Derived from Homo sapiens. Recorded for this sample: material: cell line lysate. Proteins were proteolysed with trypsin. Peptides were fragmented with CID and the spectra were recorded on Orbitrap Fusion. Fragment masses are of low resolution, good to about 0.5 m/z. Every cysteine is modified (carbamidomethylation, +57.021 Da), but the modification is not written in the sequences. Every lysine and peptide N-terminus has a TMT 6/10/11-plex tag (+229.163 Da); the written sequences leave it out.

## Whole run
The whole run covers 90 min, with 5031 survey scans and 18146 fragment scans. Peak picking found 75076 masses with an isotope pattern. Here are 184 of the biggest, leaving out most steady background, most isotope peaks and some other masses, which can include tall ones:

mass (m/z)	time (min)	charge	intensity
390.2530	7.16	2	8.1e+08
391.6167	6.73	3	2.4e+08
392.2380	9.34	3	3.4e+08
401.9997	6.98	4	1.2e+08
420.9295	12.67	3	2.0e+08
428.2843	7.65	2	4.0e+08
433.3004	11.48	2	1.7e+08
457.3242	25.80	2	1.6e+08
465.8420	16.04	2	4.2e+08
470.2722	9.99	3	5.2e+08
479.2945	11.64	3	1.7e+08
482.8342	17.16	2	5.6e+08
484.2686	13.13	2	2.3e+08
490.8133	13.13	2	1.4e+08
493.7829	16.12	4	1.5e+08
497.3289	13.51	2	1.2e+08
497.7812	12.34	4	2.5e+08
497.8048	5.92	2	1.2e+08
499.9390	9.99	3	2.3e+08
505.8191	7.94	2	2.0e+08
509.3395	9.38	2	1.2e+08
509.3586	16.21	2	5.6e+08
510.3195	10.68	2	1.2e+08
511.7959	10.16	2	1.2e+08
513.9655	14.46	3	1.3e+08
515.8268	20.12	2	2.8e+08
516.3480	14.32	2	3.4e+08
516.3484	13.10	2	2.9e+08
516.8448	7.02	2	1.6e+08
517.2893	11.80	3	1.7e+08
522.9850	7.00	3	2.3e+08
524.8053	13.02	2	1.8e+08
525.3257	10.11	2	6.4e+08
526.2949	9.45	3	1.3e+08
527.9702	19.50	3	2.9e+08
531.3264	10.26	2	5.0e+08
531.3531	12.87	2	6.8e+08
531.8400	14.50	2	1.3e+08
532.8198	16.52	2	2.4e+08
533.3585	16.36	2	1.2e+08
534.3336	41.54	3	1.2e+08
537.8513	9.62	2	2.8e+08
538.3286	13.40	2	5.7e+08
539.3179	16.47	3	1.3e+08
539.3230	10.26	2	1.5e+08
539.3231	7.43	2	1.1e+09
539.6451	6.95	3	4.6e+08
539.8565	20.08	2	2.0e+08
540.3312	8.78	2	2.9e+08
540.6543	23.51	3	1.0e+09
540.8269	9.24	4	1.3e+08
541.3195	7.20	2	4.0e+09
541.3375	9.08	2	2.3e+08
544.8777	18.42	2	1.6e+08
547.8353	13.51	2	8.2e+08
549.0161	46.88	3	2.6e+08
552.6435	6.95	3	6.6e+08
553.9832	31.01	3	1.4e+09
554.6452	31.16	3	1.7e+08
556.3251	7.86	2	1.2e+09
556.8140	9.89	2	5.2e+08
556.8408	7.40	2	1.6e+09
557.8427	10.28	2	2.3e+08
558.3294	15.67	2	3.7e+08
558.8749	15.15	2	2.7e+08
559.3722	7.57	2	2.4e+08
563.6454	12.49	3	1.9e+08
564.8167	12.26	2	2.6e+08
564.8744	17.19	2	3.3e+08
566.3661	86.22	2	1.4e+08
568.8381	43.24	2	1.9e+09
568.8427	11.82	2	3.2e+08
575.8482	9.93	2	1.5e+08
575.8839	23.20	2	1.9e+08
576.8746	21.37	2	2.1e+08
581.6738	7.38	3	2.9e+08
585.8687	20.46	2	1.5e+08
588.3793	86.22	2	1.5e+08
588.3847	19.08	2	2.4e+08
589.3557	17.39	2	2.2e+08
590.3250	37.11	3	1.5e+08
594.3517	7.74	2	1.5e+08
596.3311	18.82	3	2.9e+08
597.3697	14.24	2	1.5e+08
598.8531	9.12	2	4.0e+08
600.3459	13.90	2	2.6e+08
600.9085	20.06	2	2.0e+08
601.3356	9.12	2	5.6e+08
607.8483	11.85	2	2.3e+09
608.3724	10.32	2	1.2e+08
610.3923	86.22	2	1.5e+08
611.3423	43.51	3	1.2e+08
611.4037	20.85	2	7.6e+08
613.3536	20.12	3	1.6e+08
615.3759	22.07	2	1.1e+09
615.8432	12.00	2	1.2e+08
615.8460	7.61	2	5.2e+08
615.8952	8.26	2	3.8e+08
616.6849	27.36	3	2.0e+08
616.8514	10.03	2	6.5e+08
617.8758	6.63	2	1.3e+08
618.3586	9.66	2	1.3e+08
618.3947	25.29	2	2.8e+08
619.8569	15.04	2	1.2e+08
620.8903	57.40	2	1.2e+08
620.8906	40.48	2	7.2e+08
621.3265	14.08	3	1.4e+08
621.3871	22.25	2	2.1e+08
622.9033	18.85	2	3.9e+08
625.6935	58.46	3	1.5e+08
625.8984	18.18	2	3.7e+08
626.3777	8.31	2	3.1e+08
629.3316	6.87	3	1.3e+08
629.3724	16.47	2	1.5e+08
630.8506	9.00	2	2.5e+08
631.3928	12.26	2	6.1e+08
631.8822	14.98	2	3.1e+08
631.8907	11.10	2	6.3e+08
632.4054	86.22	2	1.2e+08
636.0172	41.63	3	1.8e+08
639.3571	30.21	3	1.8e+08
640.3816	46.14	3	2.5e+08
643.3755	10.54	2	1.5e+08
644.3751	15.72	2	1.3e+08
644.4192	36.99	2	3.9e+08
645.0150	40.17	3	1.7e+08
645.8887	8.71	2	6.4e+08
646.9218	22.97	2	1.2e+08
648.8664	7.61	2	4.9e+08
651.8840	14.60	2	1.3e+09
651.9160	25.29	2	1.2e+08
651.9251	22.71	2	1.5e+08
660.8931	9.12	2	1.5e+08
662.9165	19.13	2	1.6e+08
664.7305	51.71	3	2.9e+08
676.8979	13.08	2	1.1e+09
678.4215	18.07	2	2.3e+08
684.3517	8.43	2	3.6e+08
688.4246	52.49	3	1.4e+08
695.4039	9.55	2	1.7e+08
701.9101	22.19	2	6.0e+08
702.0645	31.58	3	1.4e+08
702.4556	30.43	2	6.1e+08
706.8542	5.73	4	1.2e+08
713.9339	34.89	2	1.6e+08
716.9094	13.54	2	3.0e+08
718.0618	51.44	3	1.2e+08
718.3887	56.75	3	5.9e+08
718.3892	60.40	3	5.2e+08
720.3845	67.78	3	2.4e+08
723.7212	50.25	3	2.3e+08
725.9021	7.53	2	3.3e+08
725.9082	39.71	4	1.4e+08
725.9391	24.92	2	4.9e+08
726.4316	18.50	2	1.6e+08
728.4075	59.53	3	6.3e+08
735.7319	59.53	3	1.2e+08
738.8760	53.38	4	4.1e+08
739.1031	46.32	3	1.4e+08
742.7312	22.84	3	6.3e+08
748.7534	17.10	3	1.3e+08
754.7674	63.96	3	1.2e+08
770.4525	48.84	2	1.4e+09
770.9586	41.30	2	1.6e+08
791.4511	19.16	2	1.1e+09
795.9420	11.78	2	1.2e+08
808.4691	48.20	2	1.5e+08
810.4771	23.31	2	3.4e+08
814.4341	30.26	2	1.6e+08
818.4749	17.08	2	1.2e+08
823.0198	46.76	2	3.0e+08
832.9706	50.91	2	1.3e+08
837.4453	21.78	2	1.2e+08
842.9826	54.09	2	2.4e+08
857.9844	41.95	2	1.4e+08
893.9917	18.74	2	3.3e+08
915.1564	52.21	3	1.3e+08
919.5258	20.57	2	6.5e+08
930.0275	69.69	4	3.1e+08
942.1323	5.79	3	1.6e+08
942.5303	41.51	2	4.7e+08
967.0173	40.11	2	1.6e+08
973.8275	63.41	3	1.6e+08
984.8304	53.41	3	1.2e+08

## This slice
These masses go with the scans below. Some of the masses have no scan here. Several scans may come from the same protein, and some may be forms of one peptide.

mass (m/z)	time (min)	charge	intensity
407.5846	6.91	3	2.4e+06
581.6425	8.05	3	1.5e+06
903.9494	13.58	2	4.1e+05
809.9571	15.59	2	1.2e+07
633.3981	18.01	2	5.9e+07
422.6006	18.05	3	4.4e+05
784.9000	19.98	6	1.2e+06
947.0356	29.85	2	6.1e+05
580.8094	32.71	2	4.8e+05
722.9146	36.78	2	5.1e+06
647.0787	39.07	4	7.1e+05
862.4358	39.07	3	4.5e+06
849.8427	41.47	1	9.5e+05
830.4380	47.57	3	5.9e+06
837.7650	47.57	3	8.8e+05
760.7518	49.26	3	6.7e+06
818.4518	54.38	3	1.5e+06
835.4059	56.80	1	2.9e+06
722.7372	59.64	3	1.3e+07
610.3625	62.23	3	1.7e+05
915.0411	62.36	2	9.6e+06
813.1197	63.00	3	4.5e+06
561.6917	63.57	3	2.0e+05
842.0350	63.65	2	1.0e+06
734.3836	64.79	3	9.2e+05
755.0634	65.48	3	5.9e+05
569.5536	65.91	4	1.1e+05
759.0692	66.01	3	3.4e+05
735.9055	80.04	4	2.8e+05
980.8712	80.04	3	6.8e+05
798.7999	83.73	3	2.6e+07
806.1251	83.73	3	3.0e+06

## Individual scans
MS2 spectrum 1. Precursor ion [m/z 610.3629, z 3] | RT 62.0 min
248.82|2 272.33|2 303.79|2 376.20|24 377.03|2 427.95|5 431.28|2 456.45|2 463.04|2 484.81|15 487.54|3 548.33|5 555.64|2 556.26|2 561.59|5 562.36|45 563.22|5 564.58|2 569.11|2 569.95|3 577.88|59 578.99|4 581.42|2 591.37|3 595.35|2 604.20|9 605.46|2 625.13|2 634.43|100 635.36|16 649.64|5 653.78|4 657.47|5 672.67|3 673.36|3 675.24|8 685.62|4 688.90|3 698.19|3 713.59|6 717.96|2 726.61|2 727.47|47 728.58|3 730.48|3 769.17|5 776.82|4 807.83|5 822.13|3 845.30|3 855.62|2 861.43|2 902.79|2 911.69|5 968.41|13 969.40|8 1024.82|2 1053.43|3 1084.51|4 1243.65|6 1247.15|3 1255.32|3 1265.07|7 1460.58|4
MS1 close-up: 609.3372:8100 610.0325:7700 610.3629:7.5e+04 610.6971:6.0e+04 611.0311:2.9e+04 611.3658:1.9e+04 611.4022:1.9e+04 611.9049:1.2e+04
Assignment: TPDQAILWLWK [very strong]
Ion assignments: 376.20 y1+, 562.36 y2+, 675.24 y3+, 861.43 y4+, 968.41 b7+, 484.81 b7++, 577.88 b8++, 634.43 b9++, 727.47 b10++, 604.20 precursor-H2O+++, 377.03 y1+ isotope, 563.22 y2+ isotope, 969.40 b7+ isotope

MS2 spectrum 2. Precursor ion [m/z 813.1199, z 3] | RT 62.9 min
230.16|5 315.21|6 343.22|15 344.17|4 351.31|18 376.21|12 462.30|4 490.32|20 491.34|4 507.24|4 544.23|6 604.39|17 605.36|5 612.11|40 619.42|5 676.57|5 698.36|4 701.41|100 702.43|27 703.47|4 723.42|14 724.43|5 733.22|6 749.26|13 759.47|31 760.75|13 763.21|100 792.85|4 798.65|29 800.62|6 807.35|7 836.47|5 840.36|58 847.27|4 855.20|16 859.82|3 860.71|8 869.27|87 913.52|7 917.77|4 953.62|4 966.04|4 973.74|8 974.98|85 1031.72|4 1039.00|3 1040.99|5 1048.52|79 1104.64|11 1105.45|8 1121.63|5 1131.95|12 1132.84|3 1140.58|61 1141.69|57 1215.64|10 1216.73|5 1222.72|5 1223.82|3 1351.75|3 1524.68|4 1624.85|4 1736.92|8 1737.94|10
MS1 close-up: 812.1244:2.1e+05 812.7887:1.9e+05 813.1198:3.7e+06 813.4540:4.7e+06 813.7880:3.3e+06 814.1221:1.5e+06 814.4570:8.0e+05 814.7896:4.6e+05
Assignment: IFPGDTILETGEVIPPMK, carrying a sodium ion in place of a proton (+21.982 Da) at an undetermined site [strong]
Ion assignments: 376.21 y1+, 507.24 y2+, 604.39 y3+, 701.41 y4+, 351.31 y4++, 913.52 y6+, 1121.63 y8+, 1222.72 y9+, 612.11 y9++, 1351.75 y10+, 676.57 y10++, 840.36 y13++, 974.98 y16++, 1048.52 y17++, 343.22 b1+, 490.32 b2+, 759.47 b5+, 1215.64 b9+, 1524.68 b12+, 763.21 b12++, 1736.92 b14+, 869.27 b14++, 1031.72 b17++, 1104.64 y8-NH3+, 1039.00 y17-H2O++, 315.21 a1+, 462.30 a2+, 807.35 precursor-H2O+++, 491.34 b2+ isotope, 605.36 y3+ isotope, 702.43 y4+ isotope, 1105.45 y8-NH3+ isotope, 1216.73 b9+ isotope, 1223.82 y9+ isotope, 1737.94 b14+ isotope

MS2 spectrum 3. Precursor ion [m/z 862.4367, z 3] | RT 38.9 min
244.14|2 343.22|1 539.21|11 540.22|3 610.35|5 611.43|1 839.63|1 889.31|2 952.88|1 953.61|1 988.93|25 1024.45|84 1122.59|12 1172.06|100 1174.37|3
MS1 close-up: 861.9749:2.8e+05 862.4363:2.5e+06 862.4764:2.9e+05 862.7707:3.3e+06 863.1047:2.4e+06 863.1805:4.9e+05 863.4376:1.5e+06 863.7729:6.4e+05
Assignment: MGYAEEAPYDAIHVGAAAPVVPQ [strong]
Ion assignments: 244.14 y2+, 343.22 y3+, 539.21 y5+, 610.35 y6+, 988.93 b17++, 1024.45 b18++, 1172.06 b21++, 540.22 y5+ isotope, 611.43 y6+ isotope

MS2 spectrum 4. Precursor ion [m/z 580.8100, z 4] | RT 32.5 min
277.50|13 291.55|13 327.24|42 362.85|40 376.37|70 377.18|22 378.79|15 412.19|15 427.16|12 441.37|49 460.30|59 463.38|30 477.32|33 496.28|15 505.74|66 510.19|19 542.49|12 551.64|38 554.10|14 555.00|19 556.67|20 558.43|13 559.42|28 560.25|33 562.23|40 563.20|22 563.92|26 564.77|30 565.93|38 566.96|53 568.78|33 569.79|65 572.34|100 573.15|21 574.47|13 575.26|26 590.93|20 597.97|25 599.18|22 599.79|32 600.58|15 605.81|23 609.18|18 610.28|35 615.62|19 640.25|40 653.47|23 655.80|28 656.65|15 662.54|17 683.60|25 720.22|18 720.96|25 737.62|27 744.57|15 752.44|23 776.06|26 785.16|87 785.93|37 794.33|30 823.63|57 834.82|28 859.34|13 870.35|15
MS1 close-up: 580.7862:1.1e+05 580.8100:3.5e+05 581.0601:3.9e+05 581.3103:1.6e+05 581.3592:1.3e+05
Assignment: HSQAVEELAEQLEQTK, carrying a sodium ion in place of a proton (+21.982 Da) at an undetermined site [strong]
Ion assignments: 376.37 y1+, 477.32 y2+, 599.79 y8++, 655.80 y9++, 785.16 y11++, 834.82 y12++, 870.35 y13++, 653.47 b4+, 327.24 b4++, 752.44 b5+, 441.37 b6++, 505.74 b7++, 562.23 b8++, 597.97 b9++, 737.62 b11++, 794.33 b12++, 377.18 y1+ isotope

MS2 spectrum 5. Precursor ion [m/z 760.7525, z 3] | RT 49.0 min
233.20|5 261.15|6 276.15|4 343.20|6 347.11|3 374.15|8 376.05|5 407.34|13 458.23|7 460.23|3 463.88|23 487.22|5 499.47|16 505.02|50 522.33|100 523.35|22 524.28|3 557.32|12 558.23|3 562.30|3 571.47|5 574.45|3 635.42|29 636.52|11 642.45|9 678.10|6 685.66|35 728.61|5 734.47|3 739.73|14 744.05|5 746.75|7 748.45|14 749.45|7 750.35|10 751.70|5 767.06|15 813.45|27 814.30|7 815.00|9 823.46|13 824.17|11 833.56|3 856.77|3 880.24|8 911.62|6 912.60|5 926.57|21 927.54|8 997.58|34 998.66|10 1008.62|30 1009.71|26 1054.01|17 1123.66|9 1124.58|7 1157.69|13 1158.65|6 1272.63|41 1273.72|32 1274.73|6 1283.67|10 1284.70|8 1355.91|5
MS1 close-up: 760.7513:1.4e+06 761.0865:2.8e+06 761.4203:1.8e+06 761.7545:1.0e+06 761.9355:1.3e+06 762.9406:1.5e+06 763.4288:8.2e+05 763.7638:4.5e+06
Assignment: IDVQQLACDPYLLPHIR [very strong]
Ion assignments: 522.33 y4+, 635.42 y5+, 748.45 y6+, 911.62 y7+, 1008.62 y8+, 505.02 y8++, 1123.66 y9+, 562.30 y9++, 1283.67 y10+, 642.45 y10++, 678.10 y11++, 734.47 y12++, 343.20 b1+, 458.23 b2+, 557.32 b3+, 813.45 b5+, 926.57 b6+, 463.88 b6++, 997.58 b7+, 499.47 b7++, 1157.69 b8+, 1272.63 b9+, 685.66 b10++, 767.06 b11++, 823.46 b12++, 880.24 b13++, 1054.01 b16++, 407.34 y3-H2O+ or b5++, 523.35 y4+ isotope, 558.23 b3+ isotope, 636.52 y5+ isotope, 749.45 y6+ isotope, 814.30 b5+ isotope, 927.54 b6+ isotope, 998.66 b7+ isotope, 1124.58 y9+ isotope, 1158.65 b8+ isotope, 1273.72 b9+ isotope, 1284.70 y10+ isotope

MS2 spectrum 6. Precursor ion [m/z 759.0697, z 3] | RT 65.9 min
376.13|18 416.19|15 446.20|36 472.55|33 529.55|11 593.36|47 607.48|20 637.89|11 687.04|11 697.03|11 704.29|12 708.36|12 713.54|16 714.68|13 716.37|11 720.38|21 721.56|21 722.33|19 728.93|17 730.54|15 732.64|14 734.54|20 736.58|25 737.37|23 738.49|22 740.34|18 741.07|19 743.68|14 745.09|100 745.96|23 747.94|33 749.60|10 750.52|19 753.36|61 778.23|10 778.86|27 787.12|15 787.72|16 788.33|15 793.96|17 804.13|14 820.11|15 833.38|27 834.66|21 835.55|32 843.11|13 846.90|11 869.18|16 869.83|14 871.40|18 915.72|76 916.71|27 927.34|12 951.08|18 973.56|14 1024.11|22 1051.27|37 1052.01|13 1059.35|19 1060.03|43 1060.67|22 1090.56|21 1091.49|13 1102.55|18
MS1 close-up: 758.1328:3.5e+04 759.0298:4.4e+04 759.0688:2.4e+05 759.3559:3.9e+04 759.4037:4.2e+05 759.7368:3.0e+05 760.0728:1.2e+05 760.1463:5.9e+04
Assignment: TDIIDRLEQELLCASNR [very strong]
Ion assignments: 376.13 y3+, 607.48 y5+, 720.38 y6+, 833.38 y7+, 1090.56 y9+, 745.09 y12++, 915.72 y15++, 446.20 b2+, 472.55 b6++, 593.36 b8++, 1051.27 b16++, 753.36 precursor-H2O+++, 1091.49 y9+ isotope

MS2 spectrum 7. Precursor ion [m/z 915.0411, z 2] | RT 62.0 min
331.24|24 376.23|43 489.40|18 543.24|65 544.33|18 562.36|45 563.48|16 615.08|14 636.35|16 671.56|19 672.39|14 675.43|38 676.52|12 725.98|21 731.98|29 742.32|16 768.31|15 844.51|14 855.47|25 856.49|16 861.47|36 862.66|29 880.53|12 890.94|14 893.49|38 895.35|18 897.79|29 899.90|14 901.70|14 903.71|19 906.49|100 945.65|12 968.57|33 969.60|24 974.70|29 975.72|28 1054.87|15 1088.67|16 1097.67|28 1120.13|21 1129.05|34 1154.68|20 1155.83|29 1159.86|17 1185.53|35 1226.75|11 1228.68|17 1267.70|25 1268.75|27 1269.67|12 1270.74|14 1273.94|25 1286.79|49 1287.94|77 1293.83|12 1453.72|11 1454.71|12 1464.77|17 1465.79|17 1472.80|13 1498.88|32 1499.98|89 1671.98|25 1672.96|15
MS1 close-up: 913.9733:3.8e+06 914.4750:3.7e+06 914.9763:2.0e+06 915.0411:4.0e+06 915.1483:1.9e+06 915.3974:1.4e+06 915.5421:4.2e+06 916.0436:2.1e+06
The same neutral mass as scan 1, in a different charge state and at about the same time. Recurring here: scan 1's b7+, y1+, y2+, y3+ and y4+.
Assignment: TPDQAILWLWK [very strong]
Ion assignments: 376.23 y1+, 562.36 y2+, 675.43 y3+, 861.47 y4+, 974.70 y5+, 1286.79 y8+, 1498.88 y10+, 331.24 b1+, 543.24 b3+, 742.32 b5+, 855.47 b6+, 968.57 b7+, 1154.68 b8+, 1267.70 b9+, 1453.72 b10+, 844.51 y4-NH3+, 1268.75 y8-H2O+, 906.49 precursor-H2O++, 563.48 y2+ isotope, 676.52 y3+ isotope, 856.49 b6+ isotope, 969.60 b7+ isotope, 1269.67 y8-H2O+ isotope, 1454.71 b10+ isotope

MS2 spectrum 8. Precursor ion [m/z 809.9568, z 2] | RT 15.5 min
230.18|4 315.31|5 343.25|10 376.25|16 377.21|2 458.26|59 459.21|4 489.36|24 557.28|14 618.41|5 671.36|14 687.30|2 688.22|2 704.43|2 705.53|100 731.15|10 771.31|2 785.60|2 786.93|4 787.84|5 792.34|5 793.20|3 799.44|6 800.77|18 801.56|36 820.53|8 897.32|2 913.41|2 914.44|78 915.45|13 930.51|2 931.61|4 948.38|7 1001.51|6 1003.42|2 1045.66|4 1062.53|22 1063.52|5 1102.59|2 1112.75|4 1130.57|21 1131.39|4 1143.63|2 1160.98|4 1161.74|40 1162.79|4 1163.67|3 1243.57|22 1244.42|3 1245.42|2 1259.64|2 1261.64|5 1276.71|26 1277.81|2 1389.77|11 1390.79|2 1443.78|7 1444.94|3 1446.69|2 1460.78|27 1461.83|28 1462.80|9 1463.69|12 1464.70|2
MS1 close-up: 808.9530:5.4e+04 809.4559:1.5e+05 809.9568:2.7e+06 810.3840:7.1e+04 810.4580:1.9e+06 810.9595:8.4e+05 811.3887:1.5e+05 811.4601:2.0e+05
Assignment: LDVNQDSELK [very strong]
Ion assignments: 376.25 y1+, 489.36 y2+, 618.41 y3+, 705.53 y4+, 820.53 y5+, 948.38 y6+, 1062.53 y7+, 1161.74 y8+, 1276.71 y9+, 343.25 b1+, 458.26 b2+, 557.28 b3+, 671.36 b4+, 799.44 b5+, 914.44 b6+, 1001.51 b7+, 1130.57 b8+, 1243.57 b9+, 687.30 y4-H2O+, 930.51 y6-H2O+, 1143.63 y8-H2O+, 1259.64 y9-NH3+, 315.31 a1+, 1102.59 a8+, 800.77 precursor-H2O++, 377.21 y1+ isotope, 459.21 b2+ isotope, 915.45 b6+ isotope, 1063.52 y7+ isotope, 1131.39 b8+ isotope, 1162.79 y8+ isotope, 1244.42 b9+ isotope, 1277.81 y9+ isotope

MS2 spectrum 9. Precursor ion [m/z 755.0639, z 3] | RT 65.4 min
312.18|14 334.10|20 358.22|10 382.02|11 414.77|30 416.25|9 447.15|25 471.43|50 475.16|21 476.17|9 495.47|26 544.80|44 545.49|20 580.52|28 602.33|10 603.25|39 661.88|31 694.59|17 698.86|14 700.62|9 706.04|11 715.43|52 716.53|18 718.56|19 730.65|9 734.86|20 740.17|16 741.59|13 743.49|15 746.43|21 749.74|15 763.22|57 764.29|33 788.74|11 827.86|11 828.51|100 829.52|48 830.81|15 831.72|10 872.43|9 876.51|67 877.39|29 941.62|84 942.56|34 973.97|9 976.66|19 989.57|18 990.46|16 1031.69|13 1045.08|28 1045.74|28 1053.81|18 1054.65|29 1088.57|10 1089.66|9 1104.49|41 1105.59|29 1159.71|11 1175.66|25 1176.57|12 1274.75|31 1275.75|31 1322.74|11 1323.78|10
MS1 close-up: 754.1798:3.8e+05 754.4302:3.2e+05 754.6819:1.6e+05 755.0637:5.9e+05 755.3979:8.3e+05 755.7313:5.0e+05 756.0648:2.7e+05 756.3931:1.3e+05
Assignment: DQELILFADLLCQYHR [very strong]
Ion assignments: 312.18 y2+, 475.16 y3+, 603.25 y4+, 763.22 y5+, 876.51 y6+, 989.57 y7+, 495.47 y7++, 1104.49 y8+, 1175.66 y9+, 1322.74 y10+, 661.88 y10++, 718.56 y11++, 602.33 b3+, 715.43 b4+, 828.51 b5+, 941.62 b6+, 471.43 b6++, 1088.57 b7+, 1159.71 b8+, 580.52 b8++, 1274.75 b9+, 694.59 b10++, 976.66 b14++, 1045.08 b15++, 746.43 y5-NH3+, 716.53 b4+ isotope, 764.29 y5+ isotope, 829.52 b5+ isotope, 877.39 y6+ isotope, 942.56 b6+ isotope, 1105.59 y8+ isotope, 1176.57 y9+ isotope, 1275.75 b9+ isotope, 1323.78 y10+ isotope

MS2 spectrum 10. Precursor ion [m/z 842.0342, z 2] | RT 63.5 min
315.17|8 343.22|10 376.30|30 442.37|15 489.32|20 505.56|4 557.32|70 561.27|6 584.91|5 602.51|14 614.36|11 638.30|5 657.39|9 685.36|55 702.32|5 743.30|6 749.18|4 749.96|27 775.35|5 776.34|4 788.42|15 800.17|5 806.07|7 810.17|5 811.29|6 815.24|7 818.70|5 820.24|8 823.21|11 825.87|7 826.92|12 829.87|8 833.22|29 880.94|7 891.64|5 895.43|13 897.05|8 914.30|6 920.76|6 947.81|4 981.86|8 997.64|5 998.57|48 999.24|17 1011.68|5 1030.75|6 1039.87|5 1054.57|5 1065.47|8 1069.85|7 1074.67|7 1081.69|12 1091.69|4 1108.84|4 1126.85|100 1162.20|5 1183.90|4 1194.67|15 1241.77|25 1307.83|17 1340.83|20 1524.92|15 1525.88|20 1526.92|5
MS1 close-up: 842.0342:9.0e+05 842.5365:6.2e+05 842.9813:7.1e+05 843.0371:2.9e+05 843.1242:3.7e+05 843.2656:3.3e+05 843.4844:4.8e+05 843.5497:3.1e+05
Assignment: LVDGAPLWLLK [very strong]
Ion assignments: 376.30 y1+, 489.32 y2+, 602.51 y3+, 788.42 y4+, 998.57 y6+, 1126.85 y8+, 1241.77 y9+, 1340.83 y10+, 343.22 b1+, 442.37 b2+, 557.32 b3+, 614.36 b4+, 685.36 b5+, 895.43 b7+, 1081.69 b8+, 1194.67 b9+, 1307.83 b10+, 315.17 a1+, 657.39 a5+, 833.22 precursor-H2O++

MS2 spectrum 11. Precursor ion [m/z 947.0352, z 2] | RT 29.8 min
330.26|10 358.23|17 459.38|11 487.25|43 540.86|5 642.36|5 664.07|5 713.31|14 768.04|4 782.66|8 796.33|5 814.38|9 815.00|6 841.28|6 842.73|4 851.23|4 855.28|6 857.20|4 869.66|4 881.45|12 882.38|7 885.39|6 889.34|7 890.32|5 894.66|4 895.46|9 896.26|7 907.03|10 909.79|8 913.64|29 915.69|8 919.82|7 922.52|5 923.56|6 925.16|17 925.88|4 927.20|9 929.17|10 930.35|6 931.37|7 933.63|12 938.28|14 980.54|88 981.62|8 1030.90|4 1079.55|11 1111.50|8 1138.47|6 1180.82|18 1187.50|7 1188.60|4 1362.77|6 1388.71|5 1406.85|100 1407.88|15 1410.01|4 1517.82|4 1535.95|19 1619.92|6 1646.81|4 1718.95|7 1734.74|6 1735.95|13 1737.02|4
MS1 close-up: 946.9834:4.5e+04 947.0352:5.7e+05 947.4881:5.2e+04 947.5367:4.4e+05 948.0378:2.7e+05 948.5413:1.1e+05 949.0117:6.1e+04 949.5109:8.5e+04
Assignment: QEPETVPTPALLNVR [very strong]
Ion assignments: 782.66 y7+, 980.54 y9+, 1079.55 y10+, 1180.82 y11+, 1406.85 y13+, 1535.95 y14+, 358.23 b1+, 487.25 b2+, 713.31 b4+, 814.38 b5+, 913.64 b6+, 1111.50 b8+, 1619.92 b13+, 1718.95 b14+, 1388.71 y13-H2O+, 1517.82 y14-H2O+, 796.33 b5-H2O+, 895.46 b6-H2O+, 330.26 a1+, 459.38 a2+, 885.39 a6+, 938.28 precursor-H2O++, 896.26 b6-H2O+ isotope, 981.62 y9+ isotope, 1407.88 y13+ isotope

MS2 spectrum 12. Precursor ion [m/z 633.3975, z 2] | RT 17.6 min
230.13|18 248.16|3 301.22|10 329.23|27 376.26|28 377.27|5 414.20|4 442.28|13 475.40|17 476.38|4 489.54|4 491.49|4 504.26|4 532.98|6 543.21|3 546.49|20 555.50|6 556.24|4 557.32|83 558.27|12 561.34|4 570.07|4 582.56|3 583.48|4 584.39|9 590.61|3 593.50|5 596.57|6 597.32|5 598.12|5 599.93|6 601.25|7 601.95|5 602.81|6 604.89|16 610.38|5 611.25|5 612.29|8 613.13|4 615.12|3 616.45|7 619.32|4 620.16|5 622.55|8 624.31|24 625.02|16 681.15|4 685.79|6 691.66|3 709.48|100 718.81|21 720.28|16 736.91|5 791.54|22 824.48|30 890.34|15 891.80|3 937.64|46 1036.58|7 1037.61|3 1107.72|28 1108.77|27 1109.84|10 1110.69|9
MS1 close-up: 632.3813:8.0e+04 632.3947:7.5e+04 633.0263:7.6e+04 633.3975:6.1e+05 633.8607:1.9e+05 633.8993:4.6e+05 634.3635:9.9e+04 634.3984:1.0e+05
Assignment: VIDYAVK [very strong]
Ion assignments: 376.26 y1+, 475.40 y2+, 546.49 y3+, 709.48 y4+, 824.48 y5+, 937.64 y6+, 329.23 b1+, 442.28 b2+, 557.32 b3+, 720.28 b4+, 791.54 b5+, 301.22 a1+, 624.31 precursor-H2O++, 377.27 y1+ isotope, 476.38 y2+ isotope, 558.27 b3+ isotope

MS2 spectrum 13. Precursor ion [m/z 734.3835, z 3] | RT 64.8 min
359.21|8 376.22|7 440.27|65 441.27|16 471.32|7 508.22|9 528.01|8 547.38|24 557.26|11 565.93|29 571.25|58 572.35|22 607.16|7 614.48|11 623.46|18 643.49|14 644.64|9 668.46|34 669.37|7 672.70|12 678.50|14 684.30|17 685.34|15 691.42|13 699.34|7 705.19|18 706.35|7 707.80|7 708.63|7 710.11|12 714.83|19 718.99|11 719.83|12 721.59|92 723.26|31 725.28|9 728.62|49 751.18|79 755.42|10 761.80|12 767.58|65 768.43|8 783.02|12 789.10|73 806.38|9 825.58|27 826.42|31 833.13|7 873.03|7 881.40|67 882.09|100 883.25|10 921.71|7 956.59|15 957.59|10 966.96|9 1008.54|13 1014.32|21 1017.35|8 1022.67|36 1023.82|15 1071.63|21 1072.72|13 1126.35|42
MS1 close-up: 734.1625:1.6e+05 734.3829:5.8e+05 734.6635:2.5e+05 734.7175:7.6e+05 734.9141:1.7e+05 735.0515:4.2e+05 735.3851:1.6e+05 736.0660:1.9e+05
Assignment: none found

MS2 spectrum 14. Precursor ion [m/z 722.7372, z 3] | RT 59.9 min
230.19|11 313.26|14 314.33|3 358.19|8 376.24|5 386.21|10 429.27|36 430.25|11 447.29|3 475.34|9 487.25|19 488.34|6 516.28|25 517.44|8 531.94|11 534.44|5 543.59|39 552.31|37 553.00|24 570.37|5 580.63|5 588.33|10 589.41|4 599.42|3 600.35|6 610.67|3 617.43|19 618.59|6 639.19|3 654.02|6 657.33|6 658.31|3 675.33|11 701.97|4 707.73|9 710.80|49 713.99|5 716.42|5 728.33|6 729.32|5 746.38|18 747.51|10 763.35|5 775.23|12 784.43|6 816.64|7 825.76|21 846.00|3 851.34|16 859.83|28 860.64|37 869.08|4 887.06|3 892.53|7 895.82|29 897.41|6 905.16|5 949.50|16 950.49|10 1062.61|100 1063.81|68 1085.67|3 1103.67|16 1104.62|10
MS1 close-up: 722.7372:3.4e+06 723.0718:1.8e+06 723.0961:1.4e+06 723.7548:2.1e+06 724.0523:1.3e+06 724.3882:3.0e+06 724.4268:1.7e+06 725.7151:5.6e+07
Assignment: QEMELAMKM(ox)LE(-h2o)K [strong]
Ion assignments: 376.24 y1+, 553.00 y5++, 654.02 y7++, 905.16 y11++, 358.19 b1+, 860.64 b5+, 1062.61 b7+, 531.94 b7++, 487.25 y2+ or b2+, 710.80 y8++ or b8++, 775.23 y9++ or b9-H2O++, 895.82 b11++ or y11-H2O++, 1063.81 b7+ isotope

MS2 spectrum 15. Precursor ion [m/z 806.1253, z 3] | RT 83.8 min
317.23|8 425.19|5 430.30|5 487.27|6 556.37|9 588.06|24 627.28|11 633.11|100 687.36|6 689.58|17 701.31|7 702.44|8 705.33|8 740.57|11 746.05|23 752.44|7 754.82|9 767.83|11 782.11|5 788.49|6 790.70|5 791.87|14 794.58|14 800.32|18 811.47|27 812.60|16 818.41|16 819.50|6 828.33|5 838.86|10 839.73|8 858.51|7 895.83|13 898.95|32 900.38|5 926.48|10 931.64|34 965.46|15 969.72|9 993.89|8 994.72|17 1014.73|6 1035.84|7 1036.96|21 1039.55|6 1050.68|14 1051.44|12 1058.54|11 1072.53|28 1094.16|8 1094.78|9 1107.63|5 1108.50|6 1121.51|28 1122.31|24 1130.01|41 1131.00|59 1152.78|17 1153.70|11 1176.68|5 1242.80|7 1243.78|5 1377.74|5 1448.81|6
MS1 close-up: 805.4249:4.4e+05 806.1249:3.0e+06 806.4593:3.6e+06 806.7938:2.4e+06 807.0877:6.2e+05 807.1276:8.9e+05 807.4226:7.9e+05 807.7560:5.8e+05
Assignment: SISTSLPVLDLIDAIAPNAVR with a sodium ion in place of a proton (+21.982 Da); the site is not settled [strong]
Ion assignments: 556.37 y5+, 627.28 y6+, 740.57 y7+, 811.47 y8+, 926.48 y9+, 1039.55 y10+, 1152.78 y11+, 900.38 y17++, 1050.68 y20++, 317.23 b1+, 430.30 b2+, 705.33 b5+, 818.41 b6+, 1014.73 b8+, 633.11 b10++, 1377.74 b11+, 689.58 b11++, 746.05 b12++, 838.86 b14++, 895.83 b15++, 1036.96 b18++, 1072.53 b19++, 1121.51 b20++, 687.36 b5-H2O+, 794.58 b13-H2O++ or y8-NH3+, 812.60 y8+ isotope, 819.50 b6+ isotope, 1153.70 y11+ isotope

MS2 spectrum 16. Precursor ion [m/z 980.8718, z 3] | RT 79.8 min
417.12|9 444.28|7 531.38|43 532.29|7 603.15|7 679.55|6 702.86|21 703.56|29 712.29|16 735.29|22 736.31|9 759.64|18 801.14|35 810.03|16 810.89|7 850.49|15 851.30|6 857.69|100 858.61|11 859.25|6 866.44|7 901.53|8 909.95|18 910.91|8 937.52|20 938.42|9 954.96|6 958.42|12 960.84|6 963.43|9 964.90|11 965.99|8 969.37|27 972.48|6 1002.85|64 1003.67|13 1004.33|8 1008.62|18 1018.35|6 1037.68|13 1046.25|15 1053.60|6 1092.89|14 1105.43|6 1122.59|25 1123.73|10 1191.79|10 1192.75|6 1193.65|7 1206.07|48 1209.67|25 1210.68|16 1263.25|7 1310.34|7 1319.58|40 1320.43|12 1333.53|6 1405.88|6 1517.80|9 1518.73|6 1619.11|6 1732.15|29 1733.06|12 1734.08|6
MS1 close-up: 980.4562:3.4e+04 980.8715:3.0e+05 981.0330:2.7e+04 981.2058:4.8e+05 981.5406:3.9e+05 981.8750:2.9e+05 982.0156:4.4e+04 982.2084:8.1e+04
Assignment: TLGPNPGLILQALTLSNASDGFNLER [very strong]
Ion assignments: 531.38 y4+, 850.49 y7+, 937.52 y8+, 1008.62 y9+, 1122.59 y10+, 1209.67 y11+, 712.29 y13++, 444.28 b2+, 1092.89 b9+, 759.64 b13++, 1619.11 b14+, 810.03 b14++, 1732.15 b15+, 909.95 b16++, 1002.85 b18++, 1046.25 b19++, 1206.07 b22++, 1319.58 b24++, 801.14 b14-H2O++, 857.69 b15-H2O++, 958.42 b17-H2O++, 1310.34 b24-H2O++, 532.29 y4+ isotope, 851.30 y7+ isotope, 938.42 y8+ isotope, 1123.73 y10+ isotope, 1210.68 y11+ isotope, 1733.06 b15+ isotope

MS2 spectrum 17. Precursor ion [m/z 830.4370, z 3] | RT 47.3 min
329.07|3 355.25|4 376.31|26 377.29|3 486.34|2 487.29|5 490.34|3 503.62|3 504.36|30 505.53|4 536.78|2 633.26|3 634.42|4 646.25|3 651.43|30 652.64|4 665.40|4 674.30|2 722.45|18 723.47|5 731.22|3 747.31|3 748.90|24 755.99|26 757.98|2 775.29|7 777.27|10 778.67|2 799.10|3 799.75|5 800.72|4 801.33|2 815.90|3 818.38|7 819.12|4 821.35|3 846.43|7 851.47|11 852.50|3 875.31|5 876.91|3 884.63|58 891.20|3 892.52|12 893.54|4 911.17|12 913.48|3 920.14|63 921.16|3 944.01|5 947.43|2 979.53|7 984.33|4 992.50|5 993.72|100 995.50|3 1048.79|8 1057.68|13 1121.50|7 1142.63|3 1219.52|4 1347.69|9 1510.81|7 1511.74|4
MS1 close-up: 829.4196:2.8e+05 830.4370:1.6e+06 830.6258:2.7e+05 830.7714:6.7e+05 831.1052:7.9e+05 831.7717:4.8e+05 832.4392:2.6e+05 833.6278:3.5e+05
Assignment: SIFSLDTPEQYQEAFQK [very strong]
Ion assignments: 376.31 y1+, 504.36 y2+, 651.43 y3+, 722.45 y4+, 851.47 y5+, 979.53 y6+, 490.34 y6++, 1142.63 y7+, 748.90 y10++, 913.48 y13++, 892.52 b6+, 1219.52 b9+, 1347.69 b10+, 1510.81 b11+, 755.99 b11++, 884.63 b13++, 920.14 b14++, 993.72 b15++, 1057.68 b16++, 486.34 y2-H2O+, 487.29 y2-NH3+, 634.42 y3-NH3+, 536.78 b8-H2O++, 665.40 b10-H2O++, 911.17 b14-H2O++, 377.29 y1+ isotope, 505.53 y2+ isotope, 723.47 y4+ isotope, 852.50 y5+ isotope, 893.54 b6+ isotope, 1511.74 b11+ isotope

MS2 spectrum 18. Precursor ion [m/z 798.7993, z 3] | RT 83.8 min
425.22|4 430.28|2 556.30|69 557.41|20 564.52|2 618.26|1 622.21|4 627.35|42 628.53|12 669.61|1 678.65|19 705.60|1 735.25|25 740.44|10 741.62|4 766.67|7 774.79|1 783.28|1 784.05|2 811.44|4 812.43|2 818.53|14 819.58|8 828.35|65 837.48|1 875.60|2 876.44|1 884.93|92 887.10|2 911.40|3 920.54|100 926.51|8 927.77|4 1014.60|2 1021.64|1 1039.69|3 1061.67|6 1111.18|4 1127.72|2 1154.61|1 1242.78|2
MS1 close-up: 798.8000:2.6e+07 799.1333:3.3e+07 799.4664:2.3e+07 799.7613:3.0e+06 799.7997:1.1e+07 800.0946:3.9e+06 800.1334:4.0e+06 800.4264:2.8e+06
Compared with scan 15, this peptide measures about 21.98 Da lighter. Recurring here: scan 15's b2+, b6+, b8+, y5+, y6+, y7+, y8+ and y9+. Shifted by that mass, divided by the ion's charge: that scan's b11++ to 678.65, b12++ to 735.25, b14++ to 828.35, b15++ to 884.93.
Assignment: SISTSLPVLDLIDAIAPNAVR [very strong]
Ion assignments: 556.30 y5+, 627.35 y6+, 740.44 y7+, 811.44 y8+, 926.51 y9+, 430.28 b2+, 818.53 b6+, 1014.60 b8+, 1127.72 b9+, 1242.78 b10+, 678.65 b11++, 735.25 b12++, 828.35 b14++, 884.93 b15++, 920.54 b16++, 557.41 y5+ isotope, 628.53 y6+ isotope, 741.62 y7+ isotope, 812.43 y8+ isotope, 819.58 b6+ isotope

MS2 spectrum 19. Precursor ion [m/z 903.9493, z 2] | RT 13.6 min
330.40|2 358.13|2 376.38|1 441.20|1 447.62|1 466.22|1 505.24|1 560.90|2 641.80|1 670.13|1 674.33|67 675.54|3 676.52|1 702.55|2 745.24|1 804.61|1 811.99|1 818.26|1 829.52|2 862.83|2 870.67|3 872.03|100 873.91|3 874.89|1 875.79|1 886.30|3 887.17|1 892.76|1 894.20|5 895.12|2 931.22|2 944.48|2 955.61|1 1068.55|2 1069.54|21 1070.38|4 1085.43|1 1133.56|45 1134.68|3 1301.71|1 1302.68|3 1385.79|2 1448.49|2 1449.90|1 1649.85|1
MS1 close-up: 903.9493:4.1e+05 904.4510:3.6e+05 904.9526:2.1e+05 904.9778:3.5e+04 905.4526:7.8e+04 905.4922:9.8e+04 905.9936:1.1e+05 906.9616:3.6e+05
Assignment: QM(ox)PSESLDPAFSPR [strong]
Ion assignments: 674.33 y6+, 1302.68 y12+, 358.13 b1+, 1133.56 b8+, 330.40 a1+, 1134.68 b8+ isotope

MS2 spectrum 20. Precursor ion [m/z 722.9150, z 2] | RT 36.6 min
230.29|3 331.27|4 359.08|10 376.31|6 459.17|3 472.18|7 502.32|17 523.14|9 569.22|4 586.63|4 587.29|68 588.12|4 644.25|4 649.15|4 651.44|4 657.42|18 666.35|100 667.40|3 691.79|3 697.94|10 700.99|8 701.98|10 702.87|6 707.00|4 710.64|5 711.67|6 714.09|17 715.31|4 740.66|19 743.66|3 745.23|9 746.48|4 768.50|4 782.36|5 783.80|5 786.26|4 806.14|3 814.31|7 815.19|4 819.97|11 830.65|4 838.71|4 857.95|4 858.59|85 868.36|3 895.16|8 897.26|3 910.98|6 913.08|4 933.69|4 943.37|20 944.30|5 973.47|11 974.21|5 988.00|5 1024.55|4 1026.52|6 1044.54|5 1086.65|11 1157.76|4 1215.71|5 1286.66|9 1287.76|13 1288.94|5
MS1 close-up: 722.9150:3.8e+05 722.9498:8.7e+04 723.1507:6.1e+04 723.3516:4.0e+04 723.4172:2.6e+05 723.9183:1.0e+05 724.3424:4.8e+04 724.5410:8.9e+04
Assignment: EIDGGLETLRL [very strong]
Ion assignments: 502.32 y4+, 858.59 y8+, 973.47 y9+, 1086.65 y10+, 359.08 b1+, 472.18 b2+, 587.29 b3+, 644.25 b4+, 814.31 b6+, 943.37 b7+, 1044.54 b8+, 657.42 b10++, 569.22 b3-H2O+, 1026.52 b8-H2O+, 331.27 a1+, 714.09 precursor-H2O++, 588.12 b3+ isotope, 815.19 b6+ isotope, 944.30 b7+ isotope

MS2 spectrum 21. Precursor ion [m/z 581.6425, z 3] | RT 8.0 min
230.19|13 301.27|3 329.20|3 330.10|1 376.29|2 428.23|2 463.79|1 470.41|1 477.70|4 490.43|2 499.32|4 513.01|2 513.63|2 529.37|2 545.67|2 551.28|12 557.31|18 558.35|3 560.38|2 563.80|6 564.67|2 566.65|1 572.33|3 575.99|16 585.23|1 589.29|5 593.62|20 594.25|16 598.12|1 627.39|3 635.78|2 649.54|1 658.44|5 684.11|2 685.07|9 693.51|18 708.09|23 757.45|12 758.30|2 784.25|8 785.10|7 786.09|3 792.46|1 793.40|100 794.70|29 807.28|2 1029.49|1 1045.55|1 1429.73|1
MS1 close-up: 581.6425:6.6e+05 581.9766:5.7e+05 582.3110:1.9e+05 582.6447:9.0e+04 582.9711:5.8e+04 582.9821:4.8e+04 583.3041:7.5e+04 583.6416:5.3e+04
Assignment: VVESCQAEVNK with a sodium ion in place of a proton (+21.982 Da) (unlocalised) [strong]
Ion assignments: 589.29 y3+, 593.62 y8++, 658.44 y9++, 708.09 y10++, 329.20 b1+, 557.31 b3+, 684.11 b10++, 572.33 y3-NH3+, 793.40 y5-H2O+, 301.27 a1+, 575.99 precursor-H2O+++, 558.35 b3+ isotope

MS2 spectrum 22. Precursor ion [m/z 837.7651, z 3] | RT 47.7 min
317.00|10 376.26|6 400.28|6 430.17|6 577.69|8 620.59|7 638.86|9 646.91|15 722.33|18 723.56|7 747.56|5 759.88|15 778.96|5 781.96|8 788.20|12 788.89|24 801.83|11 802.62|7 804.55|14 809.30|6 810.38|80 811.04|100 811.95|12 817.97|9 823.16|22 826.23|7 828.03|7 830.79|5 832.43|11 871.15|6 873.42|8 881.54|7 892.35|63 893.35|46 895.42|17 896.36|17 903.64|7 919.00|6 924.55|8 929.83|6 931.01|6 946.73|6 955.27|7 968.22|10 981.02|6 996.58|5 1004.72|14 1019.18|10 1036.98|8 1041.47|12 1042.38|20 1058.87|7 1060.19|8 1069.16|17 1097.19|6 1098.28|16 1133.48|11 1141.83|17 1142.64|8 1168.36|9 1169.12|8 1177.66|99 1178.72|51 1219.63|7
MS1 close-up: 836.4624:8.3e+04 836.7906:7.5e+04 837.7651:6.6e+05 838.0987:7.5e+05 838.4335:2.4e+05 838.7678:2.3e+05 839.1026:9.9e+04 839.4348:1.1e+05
Relative to scan 17, the neutral mass is about 21.98 Da heavier. The peaks in common include that scan's b6+, b9+, y1+ and y4+. Shifted by that mass, divided by the ion's charge: that scan's b13++ to 895.42, b14++ to 931.01, b15++ to 1004.72, y5+ to 873.42, y10++ to 759.88.
Assignment: SIFSLDTPEQYQEAFQK, carrying a sodium ion in place of a proton (+21.982 Da) at an undetermined site [strong]
Ion assignments: 376.26 y1+, 722.33 y4+, 873.42 y5+, 646.91 y8++, 759.88 y10++, 810.38 y11++, 924.55 y13++, 968.22 y14++, 1041.47 y15++, 1098.28 y16++, 430.17 b2+, 892.35 b6+, 1219.63 b9+, 895.42 b13++, 931.01 b14++, 1004.72 b15++, 893.35 b6+ isotope

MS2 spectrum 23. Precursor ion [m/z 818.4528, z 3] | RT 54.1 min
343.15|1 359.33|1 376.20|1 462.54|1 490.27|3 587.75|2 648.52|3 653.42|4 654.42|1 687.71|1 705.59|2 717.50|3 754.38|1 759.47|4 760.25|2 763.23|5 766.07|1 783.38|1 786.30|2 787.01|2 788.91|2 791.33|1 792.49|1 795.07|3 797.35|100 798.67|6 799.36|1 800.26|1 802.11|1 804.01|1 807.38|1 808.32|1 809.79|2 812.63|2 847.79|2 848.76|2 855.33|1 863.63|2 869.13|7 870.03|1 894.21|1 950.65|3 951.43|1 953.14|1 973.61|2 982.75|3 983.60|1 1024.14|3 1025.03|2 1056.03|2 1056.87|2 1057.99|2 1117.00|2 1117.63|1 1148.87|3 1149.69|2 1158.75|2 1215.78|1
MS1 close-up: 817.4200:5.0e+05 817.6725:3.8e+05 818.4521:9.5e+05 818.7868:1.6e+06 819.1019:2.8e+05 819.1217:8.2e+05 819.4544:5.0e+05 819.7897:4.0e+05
Against scan 2, the neutral mass is about 16.00 Da heavier. Shared peaks include scan 2's b2+, b5+, b12++ and b14++. Moved by the same mass, divided by the ion's charge: that scan's y4+ to 717.50, y16++ to 982.75.
Assignment: IFPGDTILETGEVIPPM(ox)K with a sodium ion in place of a proton (+21.982 Da); the site is not settled [strong]
Ion assignments: 717.50 y4+, 797.35 y12++, 982.75 y16++, 490.27 b2+, 759.47 b5+, 763.23 b12++, 869.13 b14++

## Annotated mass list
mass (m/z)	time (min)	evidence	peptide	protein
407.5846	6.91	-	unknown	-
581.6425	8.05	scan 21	VVESCQAEVNK, carrying a sodium ion in place of a proton (+21.982 Da) at an undetermined site	ABRAXAS2
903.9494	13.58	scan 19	QM(ox)PSESLDPAFSPR	ABRAXAS2
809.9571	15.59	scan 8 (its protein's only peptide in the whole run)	LDVNQDSELK	S100A13 (rests on one peptide)
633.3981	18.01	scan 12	VIDYAVK	ETFB
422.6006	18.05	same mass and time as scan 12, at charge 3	VIDYAVK	ETFB
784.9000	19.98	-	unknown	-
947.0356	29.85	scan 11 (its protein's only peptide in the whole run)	QEPETVPTPALLNVR	SBNO1 (rests on one peptide)
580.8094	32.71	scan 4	HSQAVEELAEQLEQTK, carrying a sodium ion in place of a proton (+21.982 Da) at an undetermined site	MYH9
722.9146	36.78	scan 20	EIDGGLETLRL	ETFB
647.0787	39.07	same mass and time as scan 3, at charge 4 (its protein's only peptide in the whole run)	MGYAEEAPYDAIHVGAAAPVVPQ	PCMT1 (rests on one peptide)
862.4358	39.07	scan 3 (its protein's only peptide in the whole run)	MGYAEEAPYDAIHVGAAAPVVPQ	PCMT1 (rests on one peptide)
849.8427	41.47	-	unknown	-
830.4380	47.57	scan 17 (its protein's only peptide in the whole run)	SIFSLDTPEQYQEAFQK	GEMIN5 (rests on one peptide)
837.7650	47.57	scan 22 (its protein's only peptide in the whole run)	SIFSLDTPEQYQEAFQK with a sodium ion in place of a proton (+21.982 Da) (unlocalised)	GEMIN5 (rests on one peptide)
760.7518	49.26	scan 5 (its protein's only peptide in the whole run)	IDVQQLACDPYLLPHIR	TLK2 (or a close relative) (rests on one peptide)
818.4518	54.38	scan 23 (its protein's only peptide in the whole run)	IFPGDTILETGEVIPPM(ox)K and a sodium ion in place of a proton (+21.982 Da), position not fixed by the fragments	NDUFB6 (rests on one peptide)
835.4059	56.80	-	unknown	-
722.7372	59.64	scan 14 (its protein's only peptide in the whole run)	QEMELAMKM(ox)LE(-h2o)K	RUFY3 (or a close relative) (rests on one peptide)
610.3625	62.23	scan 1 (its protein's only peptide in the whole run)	TPDQAILWLWK	QSOX2 (rests on one peptide)
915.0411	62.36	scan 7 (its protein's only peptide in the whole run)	TPDQAILWLWK	QSOX2 (rests on one peptide)
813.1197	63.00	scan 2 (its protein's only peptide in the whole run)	IFPGDTILETGEVIPPMK plus a sodium ion in place of a proton (+21.982 Da), site not determined	NDUFB6 (rests on one peptide)
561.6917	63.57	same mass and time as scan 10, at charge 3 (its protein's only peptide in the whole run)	LVDGAPLWLLK	FBXO2 (rests on one peptide)
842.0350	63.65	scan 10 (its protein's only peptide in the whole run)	LVDGAPLWLLK	FBXO2 (rests on one peptide)
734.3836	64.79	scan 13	unknown	-
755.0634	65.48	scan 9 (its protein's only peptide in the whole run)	DQELILFADLLCQYHR	MDC1 (rests on one peptide)
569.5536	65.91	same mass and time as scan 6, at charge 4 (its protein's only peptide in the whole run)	TDIIDRLEQELLCASNR	AKAP9 (rests on one peptide)
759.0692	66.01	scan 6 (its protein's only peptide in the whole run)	TDIIDRLEQELLCASNR	AKAP9 (rests on one peptide)
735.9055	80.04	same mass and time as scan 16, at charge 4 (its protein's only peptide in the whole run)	TLGPNPGLILQALTLSNASDGFNLER	DICER1 (rests on one peptide)
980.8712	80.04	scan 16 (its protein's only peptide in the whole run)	TLGPNPGLILQALTLSNASDGFNLER	DICER1 (rests on one peptide)
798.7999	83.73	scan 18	SISTSLPVLDLIDAIAPNAVR	PLS1
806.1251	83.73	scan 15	SISTSLPVLDLIDAIAPNAVR plus a sodium ion in place of a proton (+21.982 Da), site not determined	PLS1

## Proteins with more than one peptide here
- Scans 12 and 20: 2 peptides of Electron transfer flavoprotein subunit beta (ETFB, P38117). These scans cover residues 13-19 and 165-175 of its 255 residues.
- Scans 19 and 21: 2 peptides of BRISC complex subunit Abraxas 2 (ABRAXAS2, Q15018). These scans cover residues 233-243 and 269-282 of its 415 residues.